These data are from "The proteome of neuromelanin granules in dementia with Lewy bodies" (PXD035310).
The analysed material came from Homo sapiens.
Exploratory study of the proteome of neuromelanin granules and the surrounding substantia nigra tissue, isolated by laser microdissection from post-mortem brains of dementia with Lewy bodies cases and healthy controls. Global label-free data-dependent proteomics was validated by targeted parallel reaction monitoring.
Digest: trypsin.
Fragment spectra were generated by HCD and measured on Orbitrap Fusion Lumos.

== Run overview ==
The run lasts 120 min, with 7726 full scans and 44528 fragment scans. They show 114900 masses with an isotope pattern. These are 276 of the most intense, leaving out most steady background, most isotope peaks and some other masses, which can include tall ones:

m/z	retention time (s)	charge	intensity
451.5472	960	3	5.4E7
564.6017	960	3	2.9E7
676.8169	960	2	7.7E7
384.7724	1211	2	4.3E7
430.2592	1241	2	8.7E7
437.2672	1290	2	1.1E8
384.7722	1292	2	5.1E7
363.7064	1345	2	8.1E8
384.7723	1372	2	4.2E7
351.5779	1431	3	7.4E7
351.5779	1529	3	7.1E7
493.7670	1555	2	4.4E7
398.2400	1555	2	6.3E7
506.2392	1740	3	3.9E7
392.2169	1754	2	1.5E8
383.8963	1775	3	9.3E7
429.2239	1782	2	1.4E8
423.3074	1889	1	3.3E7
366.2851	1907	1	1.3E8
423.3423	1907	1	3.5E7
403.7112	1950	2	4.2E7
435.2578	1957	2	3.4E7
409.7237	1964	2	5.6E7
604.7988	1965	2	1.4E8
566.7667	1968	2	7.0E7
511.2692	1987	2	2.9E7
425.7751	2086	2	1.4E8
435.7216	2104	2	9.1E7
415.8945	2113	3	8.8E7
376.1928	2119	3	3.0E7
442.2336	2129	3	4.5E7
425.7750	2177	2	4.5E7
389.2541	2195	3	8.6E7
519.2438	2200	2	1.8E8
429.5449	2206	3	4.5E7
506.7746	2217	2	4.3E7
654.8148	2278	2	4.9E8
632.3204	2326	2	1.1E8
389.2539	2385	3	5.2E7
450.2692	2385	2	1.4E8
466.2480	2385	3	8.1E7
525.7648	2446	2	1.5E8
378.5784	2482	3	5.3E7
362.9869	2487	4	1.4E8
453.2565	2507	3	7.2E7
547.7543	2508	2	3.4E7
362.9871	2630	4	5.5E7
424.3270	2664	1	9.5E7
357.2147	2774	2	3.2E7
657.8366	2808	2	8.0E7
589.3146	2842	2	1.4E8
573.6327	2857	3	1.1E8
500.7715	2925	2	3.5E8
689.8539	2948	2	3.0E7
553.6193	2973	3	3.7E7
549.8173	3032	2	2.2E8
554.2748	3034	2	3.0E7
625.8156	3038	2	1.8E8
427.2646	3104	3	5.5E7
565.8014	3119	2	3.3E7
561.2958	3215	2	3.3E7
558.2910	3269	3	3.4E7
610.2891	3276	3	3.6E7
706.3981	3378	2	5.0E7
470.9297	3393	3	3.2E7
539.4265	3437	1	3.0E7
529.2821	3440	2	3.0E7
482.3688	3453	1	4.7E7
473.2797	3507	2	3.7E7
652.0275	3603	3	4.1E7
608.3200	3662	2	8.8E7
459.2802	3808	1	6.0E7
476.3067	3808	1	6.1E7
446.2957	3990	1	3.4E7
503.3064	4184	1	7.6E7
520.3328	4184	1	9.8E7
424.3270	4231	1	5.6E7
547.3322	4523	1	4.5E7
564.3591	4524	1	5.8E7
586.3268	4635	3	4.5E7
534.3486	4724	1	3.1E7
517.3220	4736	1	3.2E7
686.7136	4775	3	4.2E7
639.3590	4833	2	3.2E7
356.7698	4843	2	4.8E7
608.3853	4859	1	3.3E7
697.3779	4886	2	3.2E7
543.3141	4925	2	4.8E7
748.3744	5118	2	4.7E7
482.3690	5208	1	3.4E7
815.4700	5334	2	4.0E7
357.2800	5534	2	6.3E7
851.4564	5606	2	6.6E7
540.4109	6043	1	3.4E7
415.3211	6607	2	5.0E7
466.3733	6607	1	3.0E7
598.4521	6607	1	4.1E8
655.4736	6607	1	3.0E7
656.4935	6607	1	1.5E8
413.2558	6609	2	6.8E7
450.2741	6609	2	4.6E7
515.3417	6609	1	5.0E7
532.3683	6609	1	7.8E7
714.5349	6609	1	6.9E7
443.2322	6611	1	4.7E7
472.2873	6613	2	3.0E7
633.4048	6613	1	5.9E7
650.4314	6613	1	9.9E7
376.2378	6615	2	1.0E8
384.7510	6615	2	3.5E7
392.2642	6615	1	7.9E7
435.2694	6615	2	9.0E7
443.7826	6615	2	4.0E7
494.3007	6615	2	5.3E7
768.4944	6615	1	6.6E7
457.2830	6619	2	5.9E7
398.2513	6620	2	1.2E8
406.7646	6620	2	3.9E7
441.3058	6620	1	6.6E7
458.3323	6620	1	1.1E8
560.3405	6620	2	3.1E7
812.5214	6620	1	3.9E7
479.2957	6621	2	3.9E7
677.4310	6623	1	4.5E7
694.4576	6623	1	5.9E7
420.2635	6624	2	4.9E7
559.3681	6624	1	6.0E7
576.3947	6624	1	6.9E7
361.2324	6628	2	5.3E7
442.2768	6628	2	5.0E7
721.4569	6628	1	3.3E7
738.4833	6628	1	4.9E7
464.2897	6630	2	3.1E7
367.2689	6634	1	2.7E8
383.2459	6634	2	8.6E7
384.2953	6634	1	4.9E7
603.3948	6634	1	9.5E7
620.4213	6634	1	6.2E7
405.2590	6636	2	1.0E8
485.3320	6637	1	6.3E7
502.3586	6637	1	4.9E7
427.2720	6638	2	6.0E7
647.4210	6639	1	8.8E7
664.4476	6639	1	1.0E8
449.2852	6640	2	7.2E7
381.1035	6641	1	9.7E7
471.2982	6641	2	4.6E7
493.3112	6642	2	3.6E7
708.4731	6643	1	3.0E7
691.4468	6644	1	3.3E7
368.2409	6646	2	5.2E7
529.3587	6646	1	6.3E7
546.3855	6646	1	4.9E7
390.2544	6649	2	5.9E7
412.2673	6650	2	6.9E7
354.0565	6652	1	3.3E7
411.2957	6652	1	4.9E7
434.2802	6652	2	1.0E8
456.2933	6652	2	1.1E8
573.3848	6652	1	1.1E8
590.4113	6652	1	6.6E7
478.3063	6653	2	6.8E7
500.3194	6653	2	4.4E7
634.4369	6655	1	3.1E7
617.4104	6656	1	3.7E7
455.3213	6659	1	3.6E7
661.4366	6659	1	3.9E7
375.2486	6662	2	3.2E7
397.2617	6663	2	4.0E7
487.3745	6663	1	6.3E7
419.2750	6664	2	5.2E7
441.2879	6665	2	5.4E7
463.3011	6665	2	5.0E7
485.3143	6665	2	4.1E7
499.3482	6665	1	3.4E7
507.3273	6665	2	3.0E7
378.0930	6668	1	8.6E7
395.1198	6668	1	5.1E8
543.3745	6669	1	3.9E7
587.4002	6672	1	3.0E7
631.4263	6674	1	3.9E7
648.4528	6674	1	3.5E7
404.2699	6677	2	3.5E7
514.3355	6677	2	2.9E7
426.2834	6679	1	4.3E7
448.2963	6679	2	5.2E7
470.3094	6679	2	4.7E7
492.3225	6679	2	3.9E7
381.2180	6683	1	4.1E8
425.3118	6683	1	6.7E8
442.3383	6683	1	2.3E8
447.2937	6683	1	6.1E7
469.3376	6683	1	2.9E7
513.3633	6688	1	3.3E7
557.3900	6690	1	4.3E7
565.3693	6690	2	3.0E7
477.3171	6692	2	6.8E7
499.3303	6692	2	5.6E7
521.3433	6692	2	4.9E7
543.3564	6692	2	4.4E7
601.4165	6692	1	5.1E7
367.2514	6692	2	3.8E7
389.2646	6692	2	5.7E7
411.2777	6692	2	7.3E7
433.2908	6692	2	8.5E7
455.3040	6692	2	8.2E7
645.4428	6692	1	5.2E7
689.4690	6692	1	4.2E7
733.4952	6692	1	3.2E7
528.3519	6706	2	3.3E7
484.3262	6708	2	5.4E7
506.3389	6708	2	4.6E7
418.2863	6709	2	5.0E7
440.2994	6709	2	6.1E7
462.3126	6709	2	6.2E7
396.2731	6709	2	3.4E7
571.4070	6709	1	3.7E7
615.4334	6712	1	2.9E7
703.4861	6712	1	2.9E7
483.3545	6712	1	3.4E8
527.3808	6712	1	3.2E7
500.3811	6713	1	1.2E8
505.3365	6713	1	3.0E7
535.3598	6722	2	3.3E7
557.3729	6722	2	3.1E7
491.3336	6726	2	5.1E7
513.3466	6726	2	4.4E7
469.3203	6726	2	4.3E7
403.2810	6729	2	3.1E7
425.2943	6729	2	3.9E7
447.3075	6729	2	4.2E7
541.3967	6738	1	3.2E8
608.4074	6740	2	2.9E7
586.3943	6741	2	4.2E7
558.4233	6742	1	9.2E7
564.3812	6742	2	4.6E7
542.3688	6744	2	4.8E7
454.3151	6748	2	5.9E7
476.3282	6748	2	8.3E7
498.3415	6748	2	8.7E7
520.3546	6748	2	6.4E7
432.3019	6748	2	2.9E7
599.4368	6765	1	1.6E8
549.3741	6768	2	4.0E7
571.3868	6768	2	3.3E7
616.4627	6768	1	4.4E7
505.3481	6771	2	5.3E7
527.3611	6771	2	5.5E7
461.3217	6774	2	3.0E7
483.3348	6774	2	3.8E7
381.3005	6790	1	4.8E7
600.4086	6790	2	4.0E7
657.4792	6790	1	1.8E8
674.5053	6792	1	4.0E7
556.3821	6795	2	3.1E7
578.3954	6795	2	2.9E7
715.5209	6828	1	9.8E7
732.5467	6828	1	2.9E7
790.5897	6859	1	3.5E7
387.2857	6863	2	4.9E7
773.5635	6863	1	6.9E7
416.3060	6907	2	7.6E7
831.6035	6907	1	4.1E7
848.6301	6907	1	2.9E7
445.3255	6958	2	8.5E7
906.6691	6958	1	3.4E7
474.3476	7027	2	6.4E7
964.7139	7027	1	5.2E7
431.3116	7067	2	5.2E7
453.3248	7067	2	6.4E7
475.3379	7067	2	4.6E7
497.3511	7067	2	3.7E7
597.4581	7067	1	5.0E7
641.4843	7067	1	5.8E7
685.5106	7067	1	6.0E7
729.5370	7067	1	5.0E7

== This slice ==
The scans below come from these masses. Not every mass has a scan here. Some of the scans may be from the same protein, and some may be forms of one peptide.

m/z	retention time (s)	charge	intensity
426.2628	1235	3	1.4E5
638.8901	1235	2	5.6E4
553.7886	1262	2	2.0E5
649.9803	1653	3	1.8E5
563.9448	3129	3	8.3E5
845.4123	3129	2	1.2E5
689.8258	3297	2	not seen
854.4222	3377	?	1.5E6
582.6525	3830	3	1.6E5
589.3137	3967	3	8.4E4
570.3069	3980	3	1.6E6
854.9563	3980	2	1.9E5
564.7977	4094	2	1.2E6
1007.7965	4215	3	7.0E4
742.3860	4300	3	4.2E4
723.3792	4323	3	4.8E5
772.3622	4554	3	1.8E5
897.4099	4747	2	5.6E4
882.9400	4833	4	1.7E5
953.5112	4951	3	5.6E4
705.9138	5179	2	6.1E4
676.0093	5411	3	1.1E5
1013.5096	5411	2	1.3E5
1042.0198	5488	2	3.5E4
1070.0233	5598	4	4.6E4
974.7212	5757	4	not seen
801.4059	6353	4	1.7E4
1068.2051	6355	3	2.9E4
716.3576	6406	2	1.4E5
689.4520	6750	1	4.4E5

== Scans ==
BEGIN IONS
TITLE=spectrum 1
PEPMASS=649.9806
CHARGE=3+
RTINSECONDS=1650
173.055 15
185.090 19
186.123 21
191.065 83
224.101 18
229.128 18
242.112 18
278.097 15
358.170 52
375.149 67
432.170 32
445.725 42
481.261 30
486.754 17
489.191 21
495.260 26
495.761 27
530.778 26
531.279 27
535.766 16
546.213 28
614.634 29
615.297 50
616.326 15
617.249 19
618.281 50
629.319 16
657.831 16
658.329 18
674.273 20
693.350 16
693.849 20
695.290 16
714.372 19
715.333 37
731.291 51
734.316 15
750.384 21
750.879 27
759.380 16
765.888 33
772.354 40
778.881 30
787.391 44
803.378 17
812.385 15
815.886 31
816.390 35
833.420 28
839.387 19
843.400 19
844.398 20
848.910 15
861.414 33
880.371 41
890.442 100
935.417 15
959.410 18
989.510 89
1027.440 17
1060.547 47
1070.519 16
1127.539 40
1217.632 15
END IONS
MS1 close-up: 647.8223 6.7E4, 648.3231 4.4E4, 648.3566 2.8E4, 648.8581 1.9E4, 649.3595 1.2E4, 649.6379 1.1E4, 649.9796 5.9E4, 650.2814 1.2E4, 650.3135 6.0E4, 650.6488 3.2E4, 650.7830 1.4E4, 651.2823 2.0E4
Likeliest peptide: KGPGPGGPGGAGVAR(+0.98)GGAGGGPSGD, probable
Protein: Neurogranin (NRGN, Q92686)
Fragment ions: 890.442 is b12 | 989.510 is b13 | 191.065 is y2 | 375.149 is y4 | 731.291 is y10 | 1060.547 is b14 | 787.391 is b21++ | 445.725 is b12++ | 816.390 is b11-NH3 | 432.170 is y5 | 778.881 is b21-NH3++ | 833.420 is b11 | 546.213 is y7 | 531.279 is b14++ isotope | 495.761 is b13++ isotope | 495.260 is b13++ | 530.778 is b14++ | 186.123 is b2 | 489.191 is y6 | 693.849 is b18-NH3++ isotope | 674.273 is y9 | 617.249 is y8 | 185.090 is int(PS) | 242.112 is int(GPS) | 959.410 is y12 | 229.128 is int(AR(+0.98)) | 658.329 is b17-NH3++ isotope | 224.101 is int(GPS-H2O) | 629.319 is b16-NH3++ | 693.350 is b18-NH3++ | 657.831 is b17-NH3++ | 1217.632 is b15 | 278.097 is y3 | 173.055 is y2-H2O

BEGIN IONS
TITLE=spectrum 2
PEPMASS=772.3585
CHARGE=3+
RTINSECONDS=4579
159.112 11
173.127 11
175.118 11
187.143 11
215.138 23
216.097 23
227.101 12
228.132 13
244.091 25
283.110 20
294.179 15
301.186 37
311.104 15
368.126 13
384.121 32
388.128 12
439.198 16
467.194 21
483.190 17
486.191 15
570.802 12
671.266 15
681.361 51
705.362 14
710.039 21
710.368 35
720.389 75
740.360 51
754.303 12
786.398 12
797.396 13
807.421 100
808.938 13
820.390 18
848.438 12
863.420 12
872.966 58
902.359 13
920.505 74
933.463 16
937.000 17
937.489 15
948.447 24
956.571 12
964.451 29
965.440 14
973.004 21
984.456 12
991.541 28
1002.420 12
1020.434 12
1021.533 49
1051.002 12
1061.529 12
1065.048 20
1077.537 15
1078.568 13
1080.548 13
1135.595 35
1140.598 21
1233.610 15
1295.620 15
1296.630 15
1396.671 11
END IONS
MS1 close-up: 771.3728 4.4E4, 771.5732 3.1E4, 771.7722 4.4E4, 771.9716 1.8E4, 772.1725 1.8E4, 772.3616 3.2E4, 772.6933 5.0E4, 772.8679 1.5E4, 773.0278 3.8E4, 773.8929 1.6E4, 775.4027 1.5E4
Likeliest peptide: (+57.02)-GENQGQTFTC(+57.02)GSALSPITDFK, uncertain; or GE(+57.02)NQGQTFTC(+57.02)GSALSPITDFK, outside chance
Protein: A-type potassium channel modulatory protein DPP6 (DPP6, P42658), if the peptide is right
Fragment ions, assuming the first: 807.421 is y7 | 720.389 is y6 | 920.505 is y8 | 1135.595 is y11 | 991.541 is y9 | 244.091 is b2 | 216.097 is a2 | 1296.630 is y12 isotope | 294.179 is y2 | 1295.620 is y12 | 671.266 is b6 | 486.191 is b4 | 1078.568 is y10 | 902.359 is b8-NH3 | 1020.434 is b9 | 754.303 is b7-H2O | 1002.420 is b9-H2O | 1396.671 is y13

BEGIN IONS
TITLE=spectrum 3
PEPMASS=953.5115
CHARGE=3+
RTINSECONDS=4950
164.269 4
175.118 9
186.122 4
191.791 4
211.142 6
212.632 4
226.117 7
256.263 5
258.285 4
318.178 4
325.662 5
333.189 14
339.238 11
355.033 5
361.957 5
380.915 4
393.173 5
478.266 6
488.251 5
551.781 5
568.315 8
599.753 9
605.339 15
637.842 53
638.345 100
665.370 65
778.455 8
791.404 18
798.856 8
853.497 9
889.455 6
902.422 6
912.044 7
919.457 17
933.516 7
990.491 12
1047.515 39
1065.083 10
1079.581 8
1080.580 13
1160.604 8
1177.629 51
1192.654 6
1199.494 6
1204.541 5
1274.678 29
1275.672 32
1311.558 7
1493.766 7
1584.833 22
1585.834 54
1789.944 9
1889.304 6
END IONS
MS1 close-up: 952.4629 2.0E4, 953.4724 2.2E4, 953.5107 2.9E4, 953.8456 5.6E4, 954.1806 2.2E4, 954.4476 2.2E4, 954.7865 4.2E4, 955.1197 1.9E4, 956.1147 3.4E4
Likeliest peptide: GSTFLPEPLKPQAAFPPQSSLPPPAQR, probable
Protein: Synaptojanin-1 (SYNJ1, O43426)
Fragment ions: 665.370 is y6 | 637.842 is y12++ | 1177.629 is y11 | 1275.672 is y12 isotope | 1274.678 is y12 | 1584.833 is b15 | 333.189 is y6++ | 1080.580 is y10 | 339.238 is int(PLK) | 175.118 is y1 | 1160.604 is y11-NH3 | 568.315 is y5 | 778.455 is y7 | 488.251 is b5-H2O | 393.173 is b4

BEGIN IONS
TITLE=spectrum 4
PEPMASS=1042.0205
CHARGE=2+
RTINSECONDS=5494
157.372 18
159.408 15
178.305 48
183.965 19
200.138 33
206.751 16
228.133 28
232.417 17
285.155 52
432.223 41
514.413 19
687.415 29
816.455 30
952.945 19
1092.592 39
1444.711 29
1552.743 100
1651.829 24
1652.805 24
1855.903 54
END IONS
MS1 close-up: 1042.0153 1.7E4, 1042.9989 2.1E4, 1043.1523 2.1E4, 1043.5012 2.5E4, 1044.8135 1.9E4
Likeliest peptide: (+57.02)-AVGFVSEDEYLEIQGITR, uncertain
Protein: Neurotrimin (NTM, Q9P121), if the peptide is right
Fragment ions: 1552.743 is y13 | 1855.903 is y16 | 285.155 is b3 | 432.223 is b4 | 1092.592 is y9 | 200.138 is a2 | 816.455 is y7 | 687.415 is y6 | 228.133 is b2 | 1651.829 is y14

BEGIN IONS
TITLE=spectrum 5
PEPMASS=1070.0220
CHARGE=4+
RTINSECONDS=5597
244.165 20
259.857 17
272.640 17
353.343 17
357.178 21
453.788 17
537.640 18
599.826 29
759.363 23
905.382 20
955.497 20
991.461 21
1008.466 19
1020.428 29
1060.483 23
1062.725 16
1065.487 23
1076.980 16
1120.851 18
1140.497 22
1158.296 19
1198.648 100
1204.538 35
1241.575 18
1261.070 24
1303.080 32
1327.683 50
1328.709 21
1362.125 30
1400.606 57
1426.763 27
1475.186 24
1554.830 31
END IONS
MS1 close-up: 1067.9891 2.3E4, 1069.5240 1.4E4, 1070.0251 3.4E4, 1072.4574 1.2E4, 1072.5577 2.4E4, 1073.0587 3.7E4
Likeliest peptide: TQSSGQDGRPQEEPPAEEDLQQITVQVEPAC(+57.02)SVEIVVPK picked at isotope +2, uncertain; or TQSSGQDGRPQEEPPAEEDLQQITVQ(+0.98)VEPAC(+57.02)SVEIVVPK picked at isotope +1, outside chance; or TQSSGQDGRPQEEPPAEEDLQQ(+0.98)ITVQVEPAC(+57.02)SVEIVVPK picked at isotope +1, outside chance
Protein: Phosphatidylinositol 4-phosphate 5-kinase type-1 gamma (PIP5K1C, O60331), if the peptide is right
Fragment ions, assuming the first: 1198.648 is y11 | 1400.606 is b13 | 1327.683 is y12 | 1204.538 is b22++ | 1303.080 is b24-NH3++ | 1554.830 is y14 | 599.826 is y11++ | 1426.763 is y13 | 1261.070 is b23++ | 1140.497 is b21++ | 357.178 is int(DLQ) | 244.165 is y2

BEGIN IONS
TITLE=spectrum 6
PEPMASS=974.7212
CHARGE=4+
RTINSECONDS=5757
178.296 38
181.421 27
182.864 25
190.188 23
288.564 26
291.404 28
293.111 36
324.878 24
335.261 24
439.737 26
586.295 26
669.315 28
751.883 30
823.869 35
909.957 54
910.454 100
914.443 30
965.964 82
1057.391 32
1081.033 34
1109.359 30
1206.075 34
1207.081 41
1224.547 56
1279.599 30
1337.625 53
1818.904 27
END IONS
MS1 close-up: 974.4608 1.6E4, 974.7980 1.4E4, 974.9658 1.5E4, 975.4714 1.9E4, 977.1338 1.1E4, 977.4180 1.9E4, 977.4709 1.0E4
Likeliest peptide: YEISPDREYALFSYNVEPIYQHSYTGYYVLSK picked at isotope +1, uncertain
Protein: A-type potassium channel modulatory protein DPP6 (DPP6, P42658), if the peptide is right
Fragment ions: 910.454 is y15++ isotope | 965.964 is b16-NH3++ | 1224.547 is b10 | 909.957 is y15++ | 1337.625 is b11 | 293.111 is b2 | 1081.033 is y18++ | 1206.075 is y20++ | 1279.599 is y21++ | 669.315 is b11++ | 1818.904 is y15

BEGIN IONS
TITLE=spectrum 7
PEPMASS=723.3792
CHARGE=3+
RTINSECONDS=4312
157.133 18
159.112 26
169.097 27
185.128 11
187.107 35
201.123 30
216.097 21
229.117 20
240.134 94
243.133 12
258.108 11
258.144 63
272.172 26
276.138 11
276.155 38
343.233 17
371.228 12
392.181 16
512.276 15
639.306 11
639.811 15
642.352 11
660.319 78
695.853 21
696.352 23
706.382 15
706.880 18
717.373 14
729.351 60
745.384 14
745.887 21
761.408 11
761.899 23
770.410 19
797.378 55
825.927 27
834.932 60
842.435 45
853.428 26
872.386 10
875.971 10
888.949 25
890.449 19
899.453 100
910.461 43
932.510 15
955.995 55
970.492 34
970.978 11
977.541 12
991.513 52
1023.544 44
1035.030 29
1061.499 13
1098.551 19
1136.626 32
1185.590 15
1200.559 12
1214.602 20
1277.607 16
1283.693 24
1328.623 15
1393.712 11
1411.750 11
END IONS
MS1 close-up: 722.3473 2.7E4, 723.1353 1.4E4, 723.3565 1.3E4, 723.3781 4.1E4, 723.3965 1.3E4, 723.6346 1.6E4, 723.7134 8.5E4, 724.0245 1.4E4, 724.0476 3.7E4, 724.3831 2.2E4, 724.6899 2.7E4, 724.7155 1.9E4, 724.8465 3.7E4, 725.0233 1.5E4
Likeliest peptide: VSALEEQQFLIIHPTADEK, secure
Protein: A-type potassium channel modulatory protein DPP6 (DPP6, P42658)
Fragment ions: 899.453 is y15++ | 240.134 is b3-H2O | 660.319 is y6 | 258.144 is b3 | 834.932 is y14++ | 797.378 is y7 | 955.995 is y16++ | 991.513 is y17++ | 1023.544 is y9 | 910.461 is y8 | 276.155 is y2 | 187.107 is b2 | 1136.626 is y10 | 1035.030 is y18++ | 169.097 is b2-H2O | 825.927 is y14-H2O++ | 159.112 is a2 | 1283.693 is y11 | 761.899 is y13-NH3++ | 890.449 is y15-H2O++ | 770.410 is y13++ | 157.133 is int(AL-CO) | 706.880 is y12++ isotope | 343.233 is a4 | 706.382 is y12++ | 512.276 is y9++ | 717.373 is p-H2O+++ | 371.228 is b4 | 243.133 is int(LE) | 185.128 is int(AL) | 1411.750 is y12 | 642.352 is y11++ | 258.108 is int(EQ) | 761.408 is y13-H2O++

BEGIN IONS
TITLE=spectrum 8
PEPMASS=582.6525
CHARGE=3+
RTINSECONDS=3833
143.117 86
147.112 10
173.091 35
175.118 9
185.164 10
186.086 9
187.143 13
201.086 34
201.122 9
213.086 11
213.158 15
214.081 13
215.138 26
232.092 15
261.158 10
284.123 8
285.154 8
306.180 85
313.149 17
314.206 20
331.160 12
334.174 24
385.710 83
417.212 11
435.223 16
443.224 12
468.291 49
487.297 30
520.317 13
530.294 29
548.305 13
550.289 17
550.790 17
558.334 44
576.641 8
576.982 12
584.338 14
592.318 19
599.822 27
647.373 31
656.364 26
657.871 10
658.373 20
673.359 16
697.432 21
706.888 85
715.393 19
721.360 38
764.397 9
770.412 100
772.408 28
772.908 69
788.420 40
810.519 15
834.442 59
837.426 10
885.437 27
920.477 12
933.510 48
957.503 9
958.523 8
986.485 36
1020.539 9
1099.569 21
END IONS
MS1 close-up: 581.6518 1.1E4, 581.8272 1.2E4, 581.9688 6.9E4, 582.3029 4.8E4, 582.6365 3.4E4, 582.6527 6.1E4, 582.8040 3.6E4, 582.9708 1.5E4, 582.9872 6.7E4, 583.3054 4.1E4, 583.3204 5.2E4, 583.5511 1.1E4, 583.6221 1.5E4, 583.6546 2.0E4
Likeliest peptide: (+57.02)-LYTLVLTDPDAPSRK, probable
Protein: Phosphatidylethanolamine-binding protein 1 (PEBP1, P30086)
Fragment ions: 770.412 is y7 | 143.117 is a1 | 306.180 is a2 | 706.888 is y13++ | 385.710 is y7++ | 558.334 is y5 | 788.420 is y14++ | 986.485 is y9 | 647.373 is b5 | 487.297 is y4 | 530.294 is b4-H2O | 885.437 is y8 | 599.822 is y11++ | 215.138 is int(TL) | 656.364 is y12++ | 334.174 is b2 | 1099.569 is y10 | 314.206 is int(TLV) | 550.790 is y10++ isotope | 550.289 is y10++ | 435.223 is b3 | 673.359 is y6 | 213.158 is int(LV) | 187.143 is int(TL-CO) | 548.305 is b4 | 443.224 is y8++ | 213.086 is int(DP) | 417.212 is b3-H2O | 147.112 is y1 | 185.164 is int(LV-CO) | 576.641 is p-H2O+++ | 284.123 is int(PDA) | 958.523 is b8-H2O

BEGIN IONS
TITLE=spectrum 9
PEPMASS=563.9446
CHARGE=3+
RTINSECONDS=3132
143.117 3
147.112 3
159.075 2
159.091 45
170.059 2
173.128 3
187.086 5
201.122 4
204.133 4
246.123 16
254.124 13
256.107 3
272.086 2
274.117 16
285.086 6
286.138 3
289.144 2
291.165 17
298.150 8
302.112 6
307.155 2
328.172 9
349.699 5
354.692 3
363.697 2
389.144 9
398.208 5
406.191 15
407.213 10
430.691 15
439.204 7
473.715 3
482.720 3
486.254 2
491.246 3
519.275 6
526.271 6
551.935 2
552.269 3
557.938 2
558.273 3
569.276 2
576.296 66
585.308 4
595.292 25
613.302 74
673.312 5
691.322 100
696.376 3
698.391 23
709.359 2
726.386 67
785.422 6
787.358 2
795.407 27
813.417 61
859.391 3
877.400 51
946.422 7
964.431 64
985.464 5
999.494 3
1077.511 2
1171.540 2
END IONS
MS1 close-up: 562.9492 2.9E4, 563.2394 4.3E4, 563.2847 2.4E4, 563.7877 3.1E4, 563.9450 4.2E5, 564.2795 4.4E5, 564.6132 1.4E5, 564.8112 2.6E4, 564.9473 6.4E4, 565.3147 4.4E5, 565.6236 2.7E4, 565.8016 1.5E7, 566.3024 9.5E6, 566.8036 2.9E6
Likeliest peptide: (+57.02)-NRPTSISWDGLDSGK, favoured
Protein: Phosphatidylethanolamine-binding protein 1 (PEBP1, P30086), if the peptide is right
Fragment ions: 691.322 is y7 | 613.302 is b5 | 726.386 is b6 | 576.296 is y6 | 964.431 is y9 | 813.417 is b7 | 877.400 is y8 | 159.091 is imm(W) | 795.407 is b7-H2O | 595.292 is b5-H2O | 698.391 is a6 | 291.165 is y3 | 246.123 is int(SW-CO) | 274.117 is int(SW) | 430.691 is y8-NH3++ | 406.191 is y4 | 407.213 is b7++ | 328.172 is b2 | 389.144 is int(SWD) | 298.150 is b5-H2O++ | 946.422 is y9-H2O | 439.204 is y8++ | 526.271 is b4 | 519.275 is y5 | 302.112 is int(WD) | 785.422 is a7 | 398.208 is b7-H2O++ | 673.312 is y7-H2O | 585.308 is a5 | 204.133 is y2 | 201.122 is int(SI) | 482.720 is y9++ | 473.715 is y9-H2O++ | 859.391 is y8-H2O | 999.494 is b8 | 558.273 is p-H2O+++ isotope | 173.128 is int(SI-CO) | 491.246 is b8-H2O++ | 147.112 is y1 | 286.138 is int(PTS) | 354.692 is b6-H2O++ | 256.107 is int(SW-H2O) | 557.938 is p-H2O+++ | 307.155 is b5++ | 486.254 is int(PTSIS) | 709.359 is b6-NH3 | 1171.540 is b10 | 1077.511 is y10 | 363.697 is b6++

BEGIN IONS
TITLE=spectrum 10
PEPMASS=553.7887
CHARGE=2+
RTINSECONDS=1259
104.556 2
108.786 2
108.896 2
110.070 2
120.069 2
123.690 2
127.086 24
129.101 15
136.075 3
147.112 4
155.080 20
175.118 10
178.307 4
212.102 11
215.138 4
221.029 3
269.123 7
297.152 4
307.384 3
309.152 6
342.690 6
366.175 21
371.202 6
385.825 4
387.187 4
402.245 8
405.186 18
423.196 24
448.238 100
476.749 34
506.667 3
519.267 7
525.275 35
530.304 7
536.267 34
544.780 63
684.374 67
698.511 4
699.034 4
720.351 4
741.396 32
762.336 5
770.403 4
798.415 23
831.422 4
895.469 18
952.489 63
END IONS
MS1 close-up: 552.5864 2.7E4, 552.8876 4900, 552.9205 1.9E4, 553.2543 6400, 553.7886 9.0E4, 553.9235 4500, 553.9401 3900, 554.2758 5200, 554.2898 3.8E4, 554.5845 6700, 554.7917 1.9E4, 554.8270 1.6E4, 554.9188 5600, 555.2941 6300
Likeliest peptide: GPGPGGPGGAGVAR, secure
Protein: Neurogranin (NRGN, Q92686)
Fragment ions: 448.238 is y11++ | 684.374 is y8 | 544.780 is p-H2O++ | 952.489 is y12 | 525.275 is y13++ | 476.749 is y12++ | 741.396 is y9 | 127.086 is a2 | 423.196 is b6 | 798.415 is y10 | 366.175 is b5 | 155.080 is b2 | 895.469 is y11 | 405.186 is b6-H2O | 212.102 is b3 | 175.118 is y1 | 402.245 is y4 | 530.304 is y6 | 269.123 is int(GPGG) | 342.690 is y8++ | 371.202 is y9++ | 309.152 is b4

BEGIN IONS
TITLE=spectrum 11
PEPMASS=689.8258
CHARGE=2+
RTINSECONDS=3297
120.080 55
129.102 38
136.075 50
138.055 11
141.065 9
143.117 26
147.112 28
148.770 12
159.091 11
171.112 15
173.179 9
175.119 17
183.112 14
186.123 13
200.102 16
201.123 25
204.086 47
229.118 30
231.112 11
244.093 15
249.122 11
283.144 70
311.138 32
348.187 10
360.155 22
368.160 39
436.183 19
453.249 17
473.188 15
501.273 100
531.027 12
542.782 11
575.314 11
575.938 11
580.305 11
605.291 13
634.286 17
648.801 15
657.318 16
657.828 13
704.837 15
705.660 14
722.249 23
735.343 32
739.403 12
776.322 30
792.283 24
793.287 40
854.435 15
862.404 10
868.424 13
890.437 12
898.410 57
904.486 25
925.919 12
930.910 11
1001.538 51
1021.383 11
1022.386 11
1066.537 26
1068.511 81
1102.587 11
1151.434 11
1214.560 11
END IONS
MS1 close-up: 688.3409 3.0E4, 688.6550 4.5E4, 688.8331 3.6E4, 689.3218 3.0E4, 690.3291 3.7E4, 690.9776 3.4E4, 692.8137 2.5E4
Likeliest peptide: FYGLYC(+57.02)VQSGGK, secure
Protein: Phosphatidylinositol 4-phosphate 5-kinase type-1 gamma (PIP5K1C, O60331)
Fragment ions: 1068.511 is y10 | 283.144 is a2 | 898.410 is y8 | 120.080 is imm(F) | 136.075 is imm(Y) | 368.160 is b3 | 129.102 is y1-H2O | 735.343 is y7 | 311.138 is b2 | 147.112 is y1 | 186.123 is y2-H2O | 575.314 is y6 | 348.187 is y4

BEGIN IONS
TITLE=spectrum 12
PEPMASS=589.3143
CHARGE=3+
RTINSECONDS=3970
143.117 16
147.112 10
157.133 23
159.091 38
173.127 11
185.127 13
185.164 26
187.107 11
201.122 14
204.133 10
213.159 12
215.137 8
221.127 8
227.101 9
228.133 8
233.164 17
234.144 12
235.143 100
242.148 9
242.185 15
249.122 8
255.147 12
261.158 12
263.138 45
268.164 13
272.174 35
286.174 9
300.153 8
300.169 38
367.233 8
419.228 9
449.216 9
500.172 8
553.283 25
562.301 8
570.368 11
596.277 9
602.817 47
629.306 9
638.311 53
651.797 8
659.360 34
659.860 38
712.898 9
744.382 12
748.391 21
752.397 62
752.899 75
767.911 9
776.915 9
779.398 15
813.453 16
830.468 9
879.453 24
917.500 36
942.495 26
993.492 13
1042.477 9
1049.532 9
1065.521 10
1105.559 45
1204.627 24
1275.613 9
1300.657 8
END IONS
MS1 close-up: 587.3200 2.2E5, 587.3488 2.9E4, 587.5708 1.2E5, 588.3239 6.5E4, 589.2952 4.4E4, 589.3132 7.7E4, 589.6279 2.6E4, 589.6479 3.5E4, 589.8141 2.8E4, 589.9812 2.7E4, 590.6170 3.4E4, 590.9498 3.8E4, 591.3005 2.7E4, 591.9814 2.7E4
Likeliest peptide: YVWLVYEQDRPLK(+57.02), favoured
Protein: Phosphatidylethanolamine-binding protein 1 (PEBP1, P30086), if the peptide is right
Fragment ions: 235.143 is a2 | 752.899 is y11++ isotope | 752.397 is y11++ | 602.817 is y9++ | 263.138 is b2 | 1105.559 is y8 | 300.169 is int(WL) | 659.860 is y10++ isotope | 159.091 is imm(W) | 272.174 is int(WL-CO) | 659.360 is y10++ | 942.495 is y7 | 185.164 is int(LV-CO) | 553.283 is y8++ | 1204.627 is y9 | 813.453 is y6 | 213.159 is int(LV) | 570.368 is y4 | 187.107 is y1-NH3 | 204.133 is y1 | 449.216 is b3 | 562.301 is b4

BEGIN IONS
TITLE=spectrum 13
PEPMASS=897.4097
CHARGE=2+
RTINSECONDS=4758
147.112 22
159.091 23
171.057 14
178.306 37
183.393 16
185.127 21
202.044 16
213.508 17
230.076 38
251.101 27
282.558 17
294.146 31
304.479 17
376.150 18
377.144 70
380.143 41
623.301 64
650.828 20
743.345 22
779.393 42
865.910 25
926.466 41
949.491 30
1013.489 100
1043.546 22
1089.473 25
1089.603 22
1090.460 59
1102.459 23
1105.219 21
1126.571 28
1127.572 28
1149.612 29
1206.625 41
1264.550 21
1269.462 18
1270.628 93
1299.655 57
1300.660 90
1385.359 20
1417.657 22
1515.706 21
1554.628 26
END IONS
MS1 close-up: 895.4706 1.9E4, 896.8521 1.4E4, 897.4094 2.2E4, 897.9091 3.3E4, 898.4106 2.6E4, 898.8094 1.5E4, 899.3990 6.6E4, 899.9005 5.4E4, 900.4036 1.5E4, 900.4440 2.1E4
Likeliest peptide: NDFM(+15.99)GSLSFGVSELM(+15.99)K, secure
Protein: Protein kinase C alpha type (PRKCA, P17252)
Fragment ions: 1013.489 is y9 | 1270.628 is y12 | 377.144 is b3 | 623.301 is y5 | 779.393 is y7 | 926.466 is y8 | 1206.625 is y12-CH4SO | 230.076 is b2 | 294.146 is y2 | 949.491 is y9-CH4SO | 1149.612 is y11-CH4SO | 1127.572 is y10 isotope | 1126.571 is y10 | 147.112 is y1 | 1417.657 is y13

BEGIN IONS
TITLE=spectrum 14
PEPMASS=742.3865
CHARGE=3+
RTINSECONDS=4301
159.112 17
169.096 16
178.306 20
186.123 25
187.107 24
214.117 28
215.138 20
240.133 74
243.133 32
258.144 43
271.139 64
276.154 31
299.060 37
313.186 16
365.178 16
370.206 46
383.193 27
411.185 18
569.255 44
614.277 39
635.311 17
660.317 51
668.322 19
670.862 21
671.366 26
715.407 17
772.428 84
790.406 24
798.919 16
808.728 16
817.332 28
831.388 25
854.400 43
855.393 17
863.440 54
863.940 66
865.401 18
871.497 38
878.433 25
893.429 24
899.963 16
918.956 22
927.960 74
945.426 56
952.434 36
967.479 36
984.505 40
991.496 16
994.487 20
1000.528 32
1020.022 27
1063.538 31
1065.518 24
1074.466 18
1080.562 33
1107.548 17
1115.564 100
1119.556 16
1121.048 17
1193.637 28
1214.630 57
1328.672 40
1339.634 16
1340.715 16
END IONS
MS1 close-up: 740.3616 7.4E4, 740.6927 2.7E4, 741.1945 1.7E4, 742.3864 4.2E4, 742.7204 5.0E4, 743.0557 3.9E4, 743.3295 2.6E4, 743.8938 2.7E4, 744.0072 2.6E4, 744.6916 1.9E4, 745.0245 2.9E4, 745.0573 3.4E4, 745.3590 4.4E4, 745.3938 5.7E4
Relative to scan 7, this peptide measures about 57.02 Da heavier. Recurring here: that scan's b2, b3, y2 and y6. Shifted by that mass: that scan's y7 to 854.400, y8 to 967.479, y9 to 1080.562, y10 to 1193.637, y11 to 1340.715.
Likeliest peptide: VSALEEQQFLIIH(+57.02)PTADEK, probable
Protein: A-type potassium channel modulatory protein DPP6 (DPP6, P42658)
Fragment ions: 240.133 is b3-H2O | 927.960 is y15++ | 863.940 is y14++ isotope | 863.440 is y14++ | 660.317 is y6 | 854.400 is y7 | 258.144 is b3 | 984.505 is y16++ | 967.479 is y8 | 1080.562 is y9 | 276.154 is y2 | 1063.538 is y18++ | 1193.637 is y10 | 1020.022 is y17++ | 671.366 is y11++ isotope | 790.406 is y13-NH3++ | 187.107 is b2 | 918.956 is y15-H2O++ | 670.862 is y11++ | 159.112 is a2 | 798.919 is y13++ | 1340.715 is y11 | 169.096 is b2-H2O

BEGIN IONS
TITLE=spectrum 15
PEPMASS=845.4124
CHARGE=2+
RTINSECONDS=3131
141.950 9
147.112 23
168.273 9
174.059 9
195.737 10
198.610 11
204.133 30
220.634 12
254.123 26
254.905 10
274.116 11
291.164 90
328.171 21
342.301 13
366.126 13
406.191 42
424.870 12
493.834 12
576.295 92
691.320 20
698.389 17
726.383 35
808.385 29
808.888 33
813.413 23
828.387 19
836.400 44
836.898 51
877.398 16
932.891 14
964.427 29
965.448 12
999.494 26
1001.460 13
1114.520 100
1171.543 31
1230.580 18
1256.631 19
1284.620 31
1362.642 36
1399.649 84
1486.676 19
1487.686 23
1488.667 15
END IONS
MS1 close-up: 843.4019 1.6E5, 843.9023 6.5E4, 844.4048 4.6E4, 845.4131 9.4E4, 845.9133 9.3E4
Likeliest peptide: (+57.02)-NRPTSISWDGLDSGK, favoured
Protein: Phosphatidylethanolamine-binding protein 1 (PEBP1, P30086), if the peptide is right
Fragment ions: 1114.520 is b9 | 576.295 is y6 | 291.164 is y3 | 1399.649 is b12 | 836.898 is p-NH3++ | 836.400 is p-H2O++ | 406.191 is y4 | 1362.642 is y13 | 726.383 is b6 | 1171.543 is b10 | 1284.620 is b11 | 204.133 is y2 | 964.427 is y9 | 999.494 is b8 | 813.413 is b7 | 1487.686 is b13 isotope | 147.112 is y1 | 328.171 is b2 | 691.320 is y7 | 1486.676 is b13 | 1256.631 is a11 | 698.389 is a6 | 877.398 is y8 | 274.116 is int(SW)

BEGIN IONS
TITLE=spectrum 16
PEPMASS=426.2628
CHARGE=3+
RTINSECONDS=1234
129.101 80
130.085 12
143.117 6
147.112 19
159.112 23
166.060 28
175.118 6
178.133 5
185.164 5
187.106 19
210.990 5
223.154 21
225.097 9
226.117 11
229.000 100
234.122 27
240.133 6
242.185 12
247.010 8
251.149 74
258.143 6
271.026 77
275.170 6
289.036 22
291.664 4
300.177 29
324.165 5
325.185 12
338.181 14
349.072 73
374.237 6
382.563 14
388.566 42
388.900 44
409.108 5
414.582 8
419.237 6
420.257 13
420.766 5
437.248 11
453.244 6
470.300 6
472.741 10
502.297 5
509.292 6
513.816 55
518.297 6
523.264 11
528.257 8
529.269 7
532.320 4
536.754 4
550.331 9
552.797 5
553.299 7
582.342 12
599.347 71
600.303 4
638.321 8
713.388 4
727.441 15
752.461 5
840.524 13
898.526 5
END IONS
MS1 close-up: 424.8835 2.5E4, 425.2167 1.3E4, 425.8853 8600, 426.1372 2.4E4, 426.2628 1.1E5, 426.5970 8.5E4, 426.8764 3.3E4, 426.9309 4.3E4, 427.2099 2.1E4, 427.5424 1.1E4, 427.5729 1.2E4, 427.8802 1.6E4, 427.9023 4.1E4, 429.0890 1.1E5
Likeliest peptide: LHSVLKPQVQK, secure
Protein: Synaptojanin-1 (SYNJ1, O43426)
Fragment ions: 129.101 is y1-H2O | 251.149 is b2 | 599.347 is y5 | 513.816 is y9++ | 388.900 is y10+++ isotope | 388.566 is y10+++ | 300.177 is y5++ | 223.154 is a2 | 147.112 is y1 | 727.441 is y6 | 338.181 is b3 | 420.257 is p-H2O+++ | 840.524 is y7 | 582.342 is y10++ | 130.085 is y1-NH3 | 325.185 is int(PQV) | 437.248 is b4 | 550.331 is b5 | 258.143 is y2-NH3 | 453.244 is int(PQVQ) | 419.237 is b4-H2O | 374.237 is y3 | 275.170 is y2 | 470.300 is y8++ | 420.766 is y7++ | 502.297 is y4 | 324.165 is int(HSV) | 532.320 is b5-H2O | 291.664 is y5-NH3++

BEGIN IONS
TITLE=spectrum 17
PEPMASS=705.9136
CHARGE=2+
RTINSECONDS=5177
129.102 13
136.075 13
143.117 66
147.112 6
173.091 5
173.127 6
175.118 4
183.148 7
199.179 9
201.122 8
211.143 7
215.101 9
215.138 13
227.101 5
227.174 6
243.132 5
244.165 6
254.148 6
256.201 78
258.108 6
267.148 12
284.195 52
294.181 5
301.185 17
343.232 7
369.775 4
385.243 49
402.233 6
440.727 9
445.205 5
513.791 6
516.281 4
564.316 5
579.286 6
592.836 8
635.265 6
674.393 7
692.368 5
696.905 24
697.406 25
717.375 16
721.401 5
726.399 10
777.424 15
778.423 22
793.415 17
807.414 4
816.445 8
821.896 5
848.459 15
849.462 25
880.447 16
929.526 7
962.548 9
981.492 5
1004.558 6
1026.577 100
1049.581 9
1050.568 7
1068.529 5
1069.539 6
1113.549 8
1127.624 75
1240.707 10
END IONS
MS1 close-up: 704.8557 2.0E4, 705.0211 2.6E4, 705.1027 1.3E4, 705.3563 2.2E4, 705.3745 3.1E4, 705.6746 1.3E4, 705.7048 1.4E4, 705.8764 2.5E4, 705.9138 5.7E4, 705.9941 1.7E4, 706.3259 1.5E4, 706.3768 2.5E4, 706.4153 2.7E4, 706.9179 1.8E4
Likeliest peptide: (+57.02)-ILTPLVSLDTPGK, favoured
Protein: Glyoxalase domain-containing protein 4 (GLOD4, Q9HC38), if the peptide is right
Fragment ions: 1026.577 is y10 | 256.201 is a2 | 1127.624 is y11 | 143.117 is a1 | 284.195 is b2 | 385.243 is b3 | 697.406 is p-H2O++ isotope | 696.905 is p-H2O++ | 301.185 is y3 | 717.375 is y7 | 129.102 is y1-H2O | 215.138 is int(LT) | 1240.707 is y12 | 201.122 is int(SL) | 816.445 is y8 | 929.526 is y9 | 183.148 is int(PL-CO) | 211.143 is int(PL) | 402.233 is y4 | 147.112 is y1 | 173.127 is int(SL-CO) | 513.791 is y10++ | 564.316 is y11++

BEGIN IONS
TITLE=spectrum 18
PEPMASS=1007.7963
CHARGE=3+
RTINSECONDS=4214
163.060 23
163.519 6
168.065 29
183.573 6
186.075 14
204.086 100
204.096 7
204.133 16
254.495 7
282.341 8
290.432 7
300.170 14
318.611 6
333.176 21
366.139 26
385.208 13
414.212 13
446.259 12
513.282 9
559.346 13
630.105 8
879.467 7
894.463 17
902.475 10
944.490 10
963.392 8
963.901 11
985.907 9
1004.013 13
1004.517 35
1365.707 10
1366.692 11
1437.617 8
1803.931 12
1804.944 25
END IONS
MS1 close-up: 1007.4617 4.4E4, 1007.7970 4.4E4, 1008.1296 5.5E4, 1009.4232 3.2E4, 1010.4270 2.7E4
Likeliest peptide: LWNVETN(+1216.42)TSTVLIEGK picked at isotope +1, probable
Protein: A-type potassium channel modulatory protein DPP6 (DPP6, P42658)
Fragment ions: 204.086 is ox HexNAc | 1004.517 is Y1++ isotope | 168.065 is ox HexNAc-2H2O | 366.139 is ox HexHexNAc | 1804.944 is Y0 isotope | 333.176 is y3 | 204.133 is y2 | 186.075 is ox HexNAc-H2O | 300.170 is b2 | 559.346 is y5 | 414.212 is b3 | 1004.013 is Y1++ | 446.259 is y4 | 1803.931 is Y0 | 902.475 is Y0++ | 513.282 is b4

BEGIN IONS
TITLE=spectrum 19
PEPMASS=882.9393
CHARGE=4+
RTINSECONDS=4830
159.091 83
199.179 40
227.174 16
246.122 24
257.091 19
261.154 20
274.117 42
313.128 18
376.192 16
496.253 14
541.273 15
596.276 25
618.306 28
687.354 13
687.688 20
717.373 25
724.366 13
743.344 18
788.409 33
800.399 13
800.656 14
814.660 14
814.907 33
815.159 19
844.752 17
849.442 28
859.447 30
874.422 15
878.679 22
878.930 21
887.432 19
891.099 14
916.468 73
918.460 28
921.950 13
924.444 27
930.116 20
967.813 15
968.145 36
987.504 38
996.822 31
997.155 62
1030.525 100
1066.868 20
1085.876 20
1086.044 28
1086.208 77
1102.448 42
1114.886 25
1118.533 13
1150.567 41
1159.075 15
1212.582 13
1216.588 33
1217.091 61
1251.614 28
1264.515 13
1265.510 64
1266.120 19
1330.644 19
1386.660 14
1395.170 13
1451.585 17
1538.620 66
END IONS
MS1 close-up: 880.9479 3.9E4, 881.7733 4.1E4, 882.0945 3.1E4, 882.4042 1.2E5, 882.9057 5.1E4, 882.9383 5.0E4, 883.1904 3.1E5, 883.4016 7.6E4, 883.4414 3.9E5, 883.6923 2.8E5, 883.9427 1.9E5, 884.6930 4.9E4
Likeliest peptide: WSGPLSLQEVDEQPQHPLHVTYAGAAVDELGK(+57.02), uncertain; or WSGPLSLQEVDEQPQHPLHVTYAGAAVDE(+57.02)LGK, outside chance; or WSGPLSLQEVDEQPQHPLHVTYAGAAVD(+57.02)ELGK, outside chance
Protein: Phosphatidylethanolamine-binding protein 1 (PEBP1, P30086), if the peptide is right
Fragment ions, assuming the first: 1030.525 is y19++ | 159.091 is imm(W) | 916.468 is y9 | 997.155 is y27+++ isotope | 1217.091 is y22++ isotope | 274.117 is b2 | 1150.567 is y11 | 987.504 is y10 | 968.145 is y26+++ isotope | 1216.588 is y22++ | 814.907 is y30++++ isotope | 788.409 is y7 | 996.822 is y27+++ | 859.447 is y8 | 849.442 is y16++ | 618.306 is y5 | 1251.614 is y12 | 1086.044 is y20-NH3++ | 717.373 is y6 | 1114.886 is y31+++ | 246.122 is a2 | 878.679 is p-NH3++++ | 878.930 is p-NH3++++ isotope | 1066.868 is y29+++ | 687.688 is y19+++ isotope | 930.116 is y25+++ | 1085.876 is y30+++ | 261.154 is y2 | 887.432 is y24+++ | 1266.120 is y23++ | 815.159 is y30++++ 2nd isotope | 1330.644 is y24++ | 313.128 is b3-H2O | 967.813 is y26+++ | 1159.075 is y21++ | 541.273 is b5 | 800.656 is y29++++ isotope | 814.660 is y30++++ | 800.399 is y29++++ | 1212.582 is b11 | 687.354 is y19+++

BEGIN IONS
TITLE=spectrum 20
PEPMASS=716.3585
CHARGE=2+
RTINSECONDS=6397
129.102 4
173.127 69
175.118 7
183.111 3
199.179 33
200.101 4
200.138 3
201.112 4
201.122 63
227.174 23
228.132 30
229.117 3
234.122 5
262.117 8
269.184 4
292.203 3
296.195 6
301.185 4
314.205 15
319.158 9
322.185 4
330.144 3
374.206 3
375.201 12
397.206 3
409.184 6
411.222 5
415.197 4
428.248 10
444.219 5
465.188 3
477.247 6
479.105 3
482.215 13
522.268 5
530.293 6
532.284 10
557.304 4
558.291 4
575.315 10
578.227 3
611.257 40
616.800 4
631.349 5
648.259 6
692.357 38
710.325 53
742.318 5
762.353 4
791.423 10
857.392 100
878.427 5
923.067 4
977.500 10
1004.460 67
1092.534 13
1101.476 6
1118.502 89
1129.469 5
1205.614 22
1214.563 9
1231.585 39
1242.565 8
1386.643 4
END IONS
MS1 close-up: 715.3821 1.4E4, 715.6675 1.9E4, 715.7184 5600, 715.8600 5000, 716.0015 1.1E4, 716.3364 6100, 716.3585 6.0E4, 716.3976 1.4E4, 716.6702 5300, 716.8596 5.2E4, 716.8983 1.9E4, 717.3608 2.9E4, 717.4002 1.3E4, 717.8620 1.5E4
Likeliest peptide: SIINFFVEC(+57.02)FR, secure
Protein: A-type potassium channel modulatory protein DPP6 (DPP6, P42658)
Fragment ions: 857.392 is y6 | 1118.502 is y8 | 173.127 is a2 | 1004.460 is y7 | 201.122 is b2 | 710.325 is y5 | 611.257 is y4 | 1231.585 is y9 | 199.179 is int(II-CO) | 228.132 is int(IN) | 227.174 is int(II) | 314.205 is b3 | 482.215 is y3 | 375.201 is int(INF) | 428.248 is b4 | 575.315 is b5 | 1214.563 is y9-NH3 | 262.117 is int(NF) | 175.118 is y1 | 1101.476 is y8-NH3 | 409.184 is int(NFF) | 296.195 is b3-H2O | 411.222 is b4-NH3 | 234.122 is int(NF-CO) | 522.268 is int(INFF) | 322.185 is y2 | 558.291 is b5-NH3 | 557.304 is b5-H2O | 465.188 is y3-NH3 | 229.117 is int(VE) | 183.111 is b2-H2O | 200.138 is int(IN-CO)

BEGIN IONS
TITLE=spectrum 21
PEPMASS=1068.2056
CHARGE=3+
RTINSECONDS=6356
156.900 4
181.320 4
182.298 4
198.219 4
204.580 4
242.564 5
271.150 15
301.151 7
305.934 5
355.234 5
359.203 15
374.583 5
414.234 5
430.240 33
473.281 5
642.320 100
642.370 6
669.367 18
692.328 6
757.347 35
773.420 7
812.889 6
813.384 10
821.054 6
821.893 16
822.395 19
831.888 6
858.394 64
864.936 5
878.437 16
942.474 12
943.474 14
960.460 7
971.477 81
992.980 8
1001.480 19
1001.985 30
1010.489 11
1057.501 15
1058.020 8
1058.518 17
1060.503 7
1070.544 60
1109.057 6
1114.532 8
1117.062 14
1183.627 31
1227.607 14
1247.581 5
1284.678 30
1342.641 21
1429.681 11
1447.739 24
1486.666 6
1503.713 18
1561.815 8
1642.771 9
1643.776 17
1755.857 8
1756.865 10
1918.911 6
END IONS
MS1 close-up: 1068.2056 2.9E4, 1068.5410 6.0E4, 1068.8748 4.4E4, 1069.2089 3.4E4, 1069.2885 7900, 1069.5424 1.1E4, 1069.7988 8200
Likeliest peptide: NRPTSISWDGLDSGK(+27.99)LYTLVLTDPDAPSR, probable
Protein: Phosphatidylethanolamine-binding protein 1 (PEBP1, P30086)
Fragment ions: 642.320 is y6 | 971.477 is y9 | 858.394 is y8 | 1070.544 is y10 | 757.347 is y7 | 430.240 is y4 | 1183.627 is y11 | 1284.678 is y12 | 1001.985 is b18-NH3++ | 1447.739 is y13 | 1342.641 is b12 | 822.395 is b15++ isotope | 1001.480 is b18-H2O++ | 669.367 is b6 | 1643.776 is b15 isotope | 1058.518 is b19-NH3++ | 821.893 is b15++ | 878.437 is b16++ | 271.150 is b2 | 359.203 is y3 | 1057.501 is b9 | 1227.607 is b11 | 943.474 is b8 isotope | 942.474 is b8 | 1010.489 is b18++ | 813.384 is b15-NH3++ | 1756.865 is b16 isotope | 1642.771 is b15 | 1114.532 is b10 | 1755.857 is b16 | 1058.020 is b19-H2O++ | 301.151 is int(SGK(+27.99)) | 1918.911 is b17 | 812.889 is b15-H2O++ | 414.234 is int(SGK(+27.99)L)

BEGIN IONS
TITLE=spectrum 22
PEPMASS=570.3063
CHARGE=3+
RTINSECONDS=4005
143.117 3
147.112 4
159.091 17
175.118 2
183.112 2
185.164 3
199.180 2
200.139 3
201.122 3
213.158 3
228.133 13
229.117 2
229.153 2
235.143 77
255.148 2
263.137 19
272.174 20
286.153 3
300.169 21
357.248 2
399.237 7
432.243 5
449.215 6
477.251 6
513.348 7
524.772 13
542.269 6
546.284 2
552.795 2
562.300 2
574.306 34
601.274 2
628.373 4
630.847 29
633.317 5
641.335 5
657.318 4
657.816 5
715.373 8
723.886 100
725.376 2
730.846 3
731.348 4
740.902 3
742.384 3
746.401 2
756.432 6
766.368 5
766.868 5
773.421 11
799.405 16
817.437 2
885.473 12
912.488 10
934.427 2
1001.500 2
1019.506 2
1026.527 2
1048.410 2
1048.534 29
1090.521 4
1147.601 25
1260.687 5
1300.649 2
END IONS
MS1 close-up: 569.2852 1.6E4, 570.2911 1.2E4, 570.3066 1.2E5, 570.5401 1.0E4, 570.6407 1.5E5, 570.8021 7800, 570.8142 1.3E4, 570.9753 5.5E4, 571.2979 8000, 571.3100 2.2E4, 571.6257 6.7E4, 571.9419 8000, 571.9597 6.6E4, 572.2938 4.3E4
Likeliest peptide: YVWLVYEQDRPLK, secure
Protein: Phosphatidylethanolamine-binding protein 1 (PEBP1, P30086)
Fragment ions: 723.886 is y11++ | 235.143 is a2 | 574.306 is y9++ | 630.847 is y10++ | 1048.534 is y8 | 1147.601 is y9 | 300.169 is int(WL) | 272.174 is int(WL-CO) | 263.137 is b2 | 159.091 is imm(W) | 524.772 is y8++ | 885.473 is y7 | 773.421 is y12++ | 715.373 is y11-NH3++ | 513.348 is y4 | 399.237 is int(VWL) | 756.432 is y6 | 449.215 is b3 | 1260.687 is y10 | 147.112 is y1 | 628.373 is y5 | 286.153 is int(VW) | 185.164 is int(LV-CO) | 213.158 is int(LV) | 357.248 is y3 | 562.300 is b4

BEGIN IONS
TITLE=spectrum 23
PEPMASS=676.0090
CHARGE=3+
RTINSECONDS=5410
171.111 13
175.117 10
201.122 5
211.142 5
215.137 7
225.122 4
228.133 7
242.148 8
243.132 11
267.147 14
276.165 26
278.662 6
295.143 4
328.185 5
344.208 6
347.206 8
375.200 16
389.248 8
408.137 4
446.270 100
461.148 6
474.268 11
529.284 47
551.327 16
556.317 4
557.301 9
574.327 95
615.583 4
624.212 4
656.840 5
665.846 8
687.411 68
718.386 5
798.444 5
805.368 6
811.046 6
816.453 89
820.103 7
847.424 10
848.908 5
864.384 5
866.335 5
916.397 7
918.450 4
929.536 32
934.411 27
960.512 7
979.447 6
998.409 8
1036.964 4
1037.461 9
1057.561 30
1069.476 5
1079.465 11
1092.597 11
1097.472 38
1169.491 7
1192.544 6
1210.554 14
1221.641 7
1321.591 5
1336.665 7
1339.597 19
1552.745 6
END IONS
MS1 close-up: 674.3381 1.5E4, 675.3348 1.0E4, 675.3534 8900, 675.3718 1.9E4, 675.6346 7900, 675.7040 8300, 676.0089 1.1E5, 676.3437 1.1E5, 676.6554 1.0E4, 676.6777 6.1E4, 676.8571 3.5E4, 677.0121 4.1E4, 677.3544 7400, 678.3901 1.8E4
Likeliest peptide: AVGFVSEDEYLEIQGITR, secure
Protein: Neurotrimin (NTM, Q9P121)
Fragment ions: 446.270 is y4 | 574.327 is y5 | 816.453 is y7 | 687.411 is y6 | 1097.472 is b10 | 929.536 is y8 | 934.411 is b9 | 276.165 is y2 | 1339.597 is b12 | 375.200 is b4 | 1210.554 is b11 | 171.111 is b2 | 243.132 is int(LE) | 1092.597 is y9 | 1079.465 is b10-H2O | 474.268 is b5 | 175.117 is y1 | 557.301 is y5-NH3 | 389.248 is y3 | 242.148 is int(IQ) | 347.206 is a4 | 1221.641 is y10 | 916.397 is b9-H2O | 1336.665 is y11 | 215.137 is int(IT) | 228.133 is b3 | 278.662 is y5-H2O++ | 805.368 is b8 | 344.208 is y6++ | 1552.745 is y13 | 461.148 is int(SEDE) | 1192.544 is b11-H2O | 1321.591 is b12-H2O | 798.444 is y7-H2O | 1069.476 is a10 | 556.317 is y5-H2O | 408.137 is int(DEY) | 225.122 is int(LE-H2O)
Probable co-eluting peptide: FFPLESWQIGK, charge 2, m/z 676.36; its peaks: 295.143 is b2 | 718.386 is y6 | 847.424 is y7 | 960.512 is y8 | 1057.561 is y9

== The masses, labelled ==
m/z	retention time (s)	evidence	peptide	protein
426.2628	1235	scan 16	LHSVLKPQVQK	SYNJ1
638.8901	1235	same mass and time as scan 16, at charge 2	LHSVLKPQVQK	SYNJ1
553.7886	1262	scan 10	GPGPGGPGGAGVAR	NRGN
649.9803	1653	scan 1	KGPGPGGPGGAGVAR(+0.98)GGAGGGPSGD	NRGN
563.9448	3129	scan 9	(+57.02)-NRPTSISWDGLDSGK (uncertain)	PEBP1, if the peptide is right
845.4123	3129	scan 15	(+57.02)-NRPTSISWDGLDSGK (uncertain)	PEBP1, if the peptide is right
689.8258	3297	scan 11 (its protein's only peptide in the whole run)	FYGLYC(+57.02)VQSGGK	PIP5K1C (rests on one peptide)
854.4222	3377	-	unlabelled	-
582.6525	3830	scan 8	(+57.02)-LYTLVLTDPDAPSRK	PEBP1
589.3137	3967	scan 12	YVWLVYEQDRPLK(+57.02) (uncertain)	PEBP1, if the peptide is right
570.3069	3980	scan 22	YVWLVYEQDRPLK	PEBP1
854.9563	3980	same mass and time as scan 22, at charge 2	YVWLVYEQDRPLK	PEBP1
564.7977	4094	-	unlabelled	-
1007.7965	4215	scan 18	LWNVETN(+1216.42)TSTVLIEGK picked at isotope +1	DPP6
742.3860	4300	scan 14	VSALEEQQFLIIH(+57.02)PTADEK	DPP6
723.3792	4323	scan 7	VSALEEQQFLIIHPTADEK	DPP6
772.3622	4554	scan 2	(+57.02)-GENQGQTFTC(+57.02)GSALSPITDFK (uncertain)	DPP6, if the peptide is right
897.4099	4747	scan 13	NDFM(+15.99)GSLSFGVSELM(+15.99)K	PRKCA
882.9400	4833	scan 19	WSGPLSLQEVDEQPQHPLHVTYAGAAVDELGK(+57.02) (only a guess)	PEBP1, if the peptide is right
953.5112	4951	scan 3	GSTFLPEPLKPQAAFPPQSSLPPPAQR	SYNJ1
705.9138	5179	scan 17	(+57.02)-ILTPLVSLDTPGK (uncertain)	GLOD4, if the peptide is right
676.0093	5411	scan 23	AVGFVSEDEYLEIQGITR	NTM
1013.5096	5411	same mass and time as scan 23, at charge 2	AVGFVSEDEYLEIQGITR	NTM
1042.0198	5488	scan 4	(+57.02)-AVGFVSEDEYLEIQGITR (only a guess)	NTM, if the peptide is right
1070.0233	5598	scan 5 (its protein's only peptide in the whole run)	TQSSGQDGRPQEEPPAEEDLQQITVQVEPAC(+57.02)SVEIVVPK picked at isotope +2 (only a guess)	PIP5K1C, if the peptide is right (rests on one peptide)
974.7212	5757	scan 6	YEISPDREYALFSYNVEPIYQHSYTGYYVLSK picked at isotope +1 (uncertain)	DPP6, if the peptide is right
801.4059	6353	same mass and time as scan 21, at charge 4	NRPTSISWDGLDSGK(+27.99)LYTLVLTDPDAPSR	PEBP1
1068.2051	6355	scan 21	NRPTSISWDGLDSGK(+27.99)LYTLVLTDPDAPSR	PEBP1
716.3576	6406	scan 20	SIINFFVEC(+57.02)FR	DPP6
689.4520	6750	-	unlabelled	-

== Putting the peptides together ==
- Scans 1 and 10: 2 peptides of Neurogranin (NRGN, Q92686). These scans cover residues 54-78 of its 78 residues.
- Scans 3 and 16: 2 peptides of Synaptojanin-1 (SYNJ1, O43426). These scans cover residues 347-357 and 1233-1259 of its 1573 residues.
- Scans 7, 14, 18 and 20: 3 peptides of A-type potassium channel modulatory protein DPP6 (DPP6, P42658). These scans cover residues 167-182, 776-794 and 838-848 of its 865 residues. Scans 2 and 6 may belong here too.
- Scans 8, 21 and 22: 3 peptides of Phosphatidylethanolamine-binding protein 1 (PEBP1, P30086). These scans cover residues 48-77 and 120-132 of its 187 residues. Scans 9, 12, 15 and 19 may belong here too.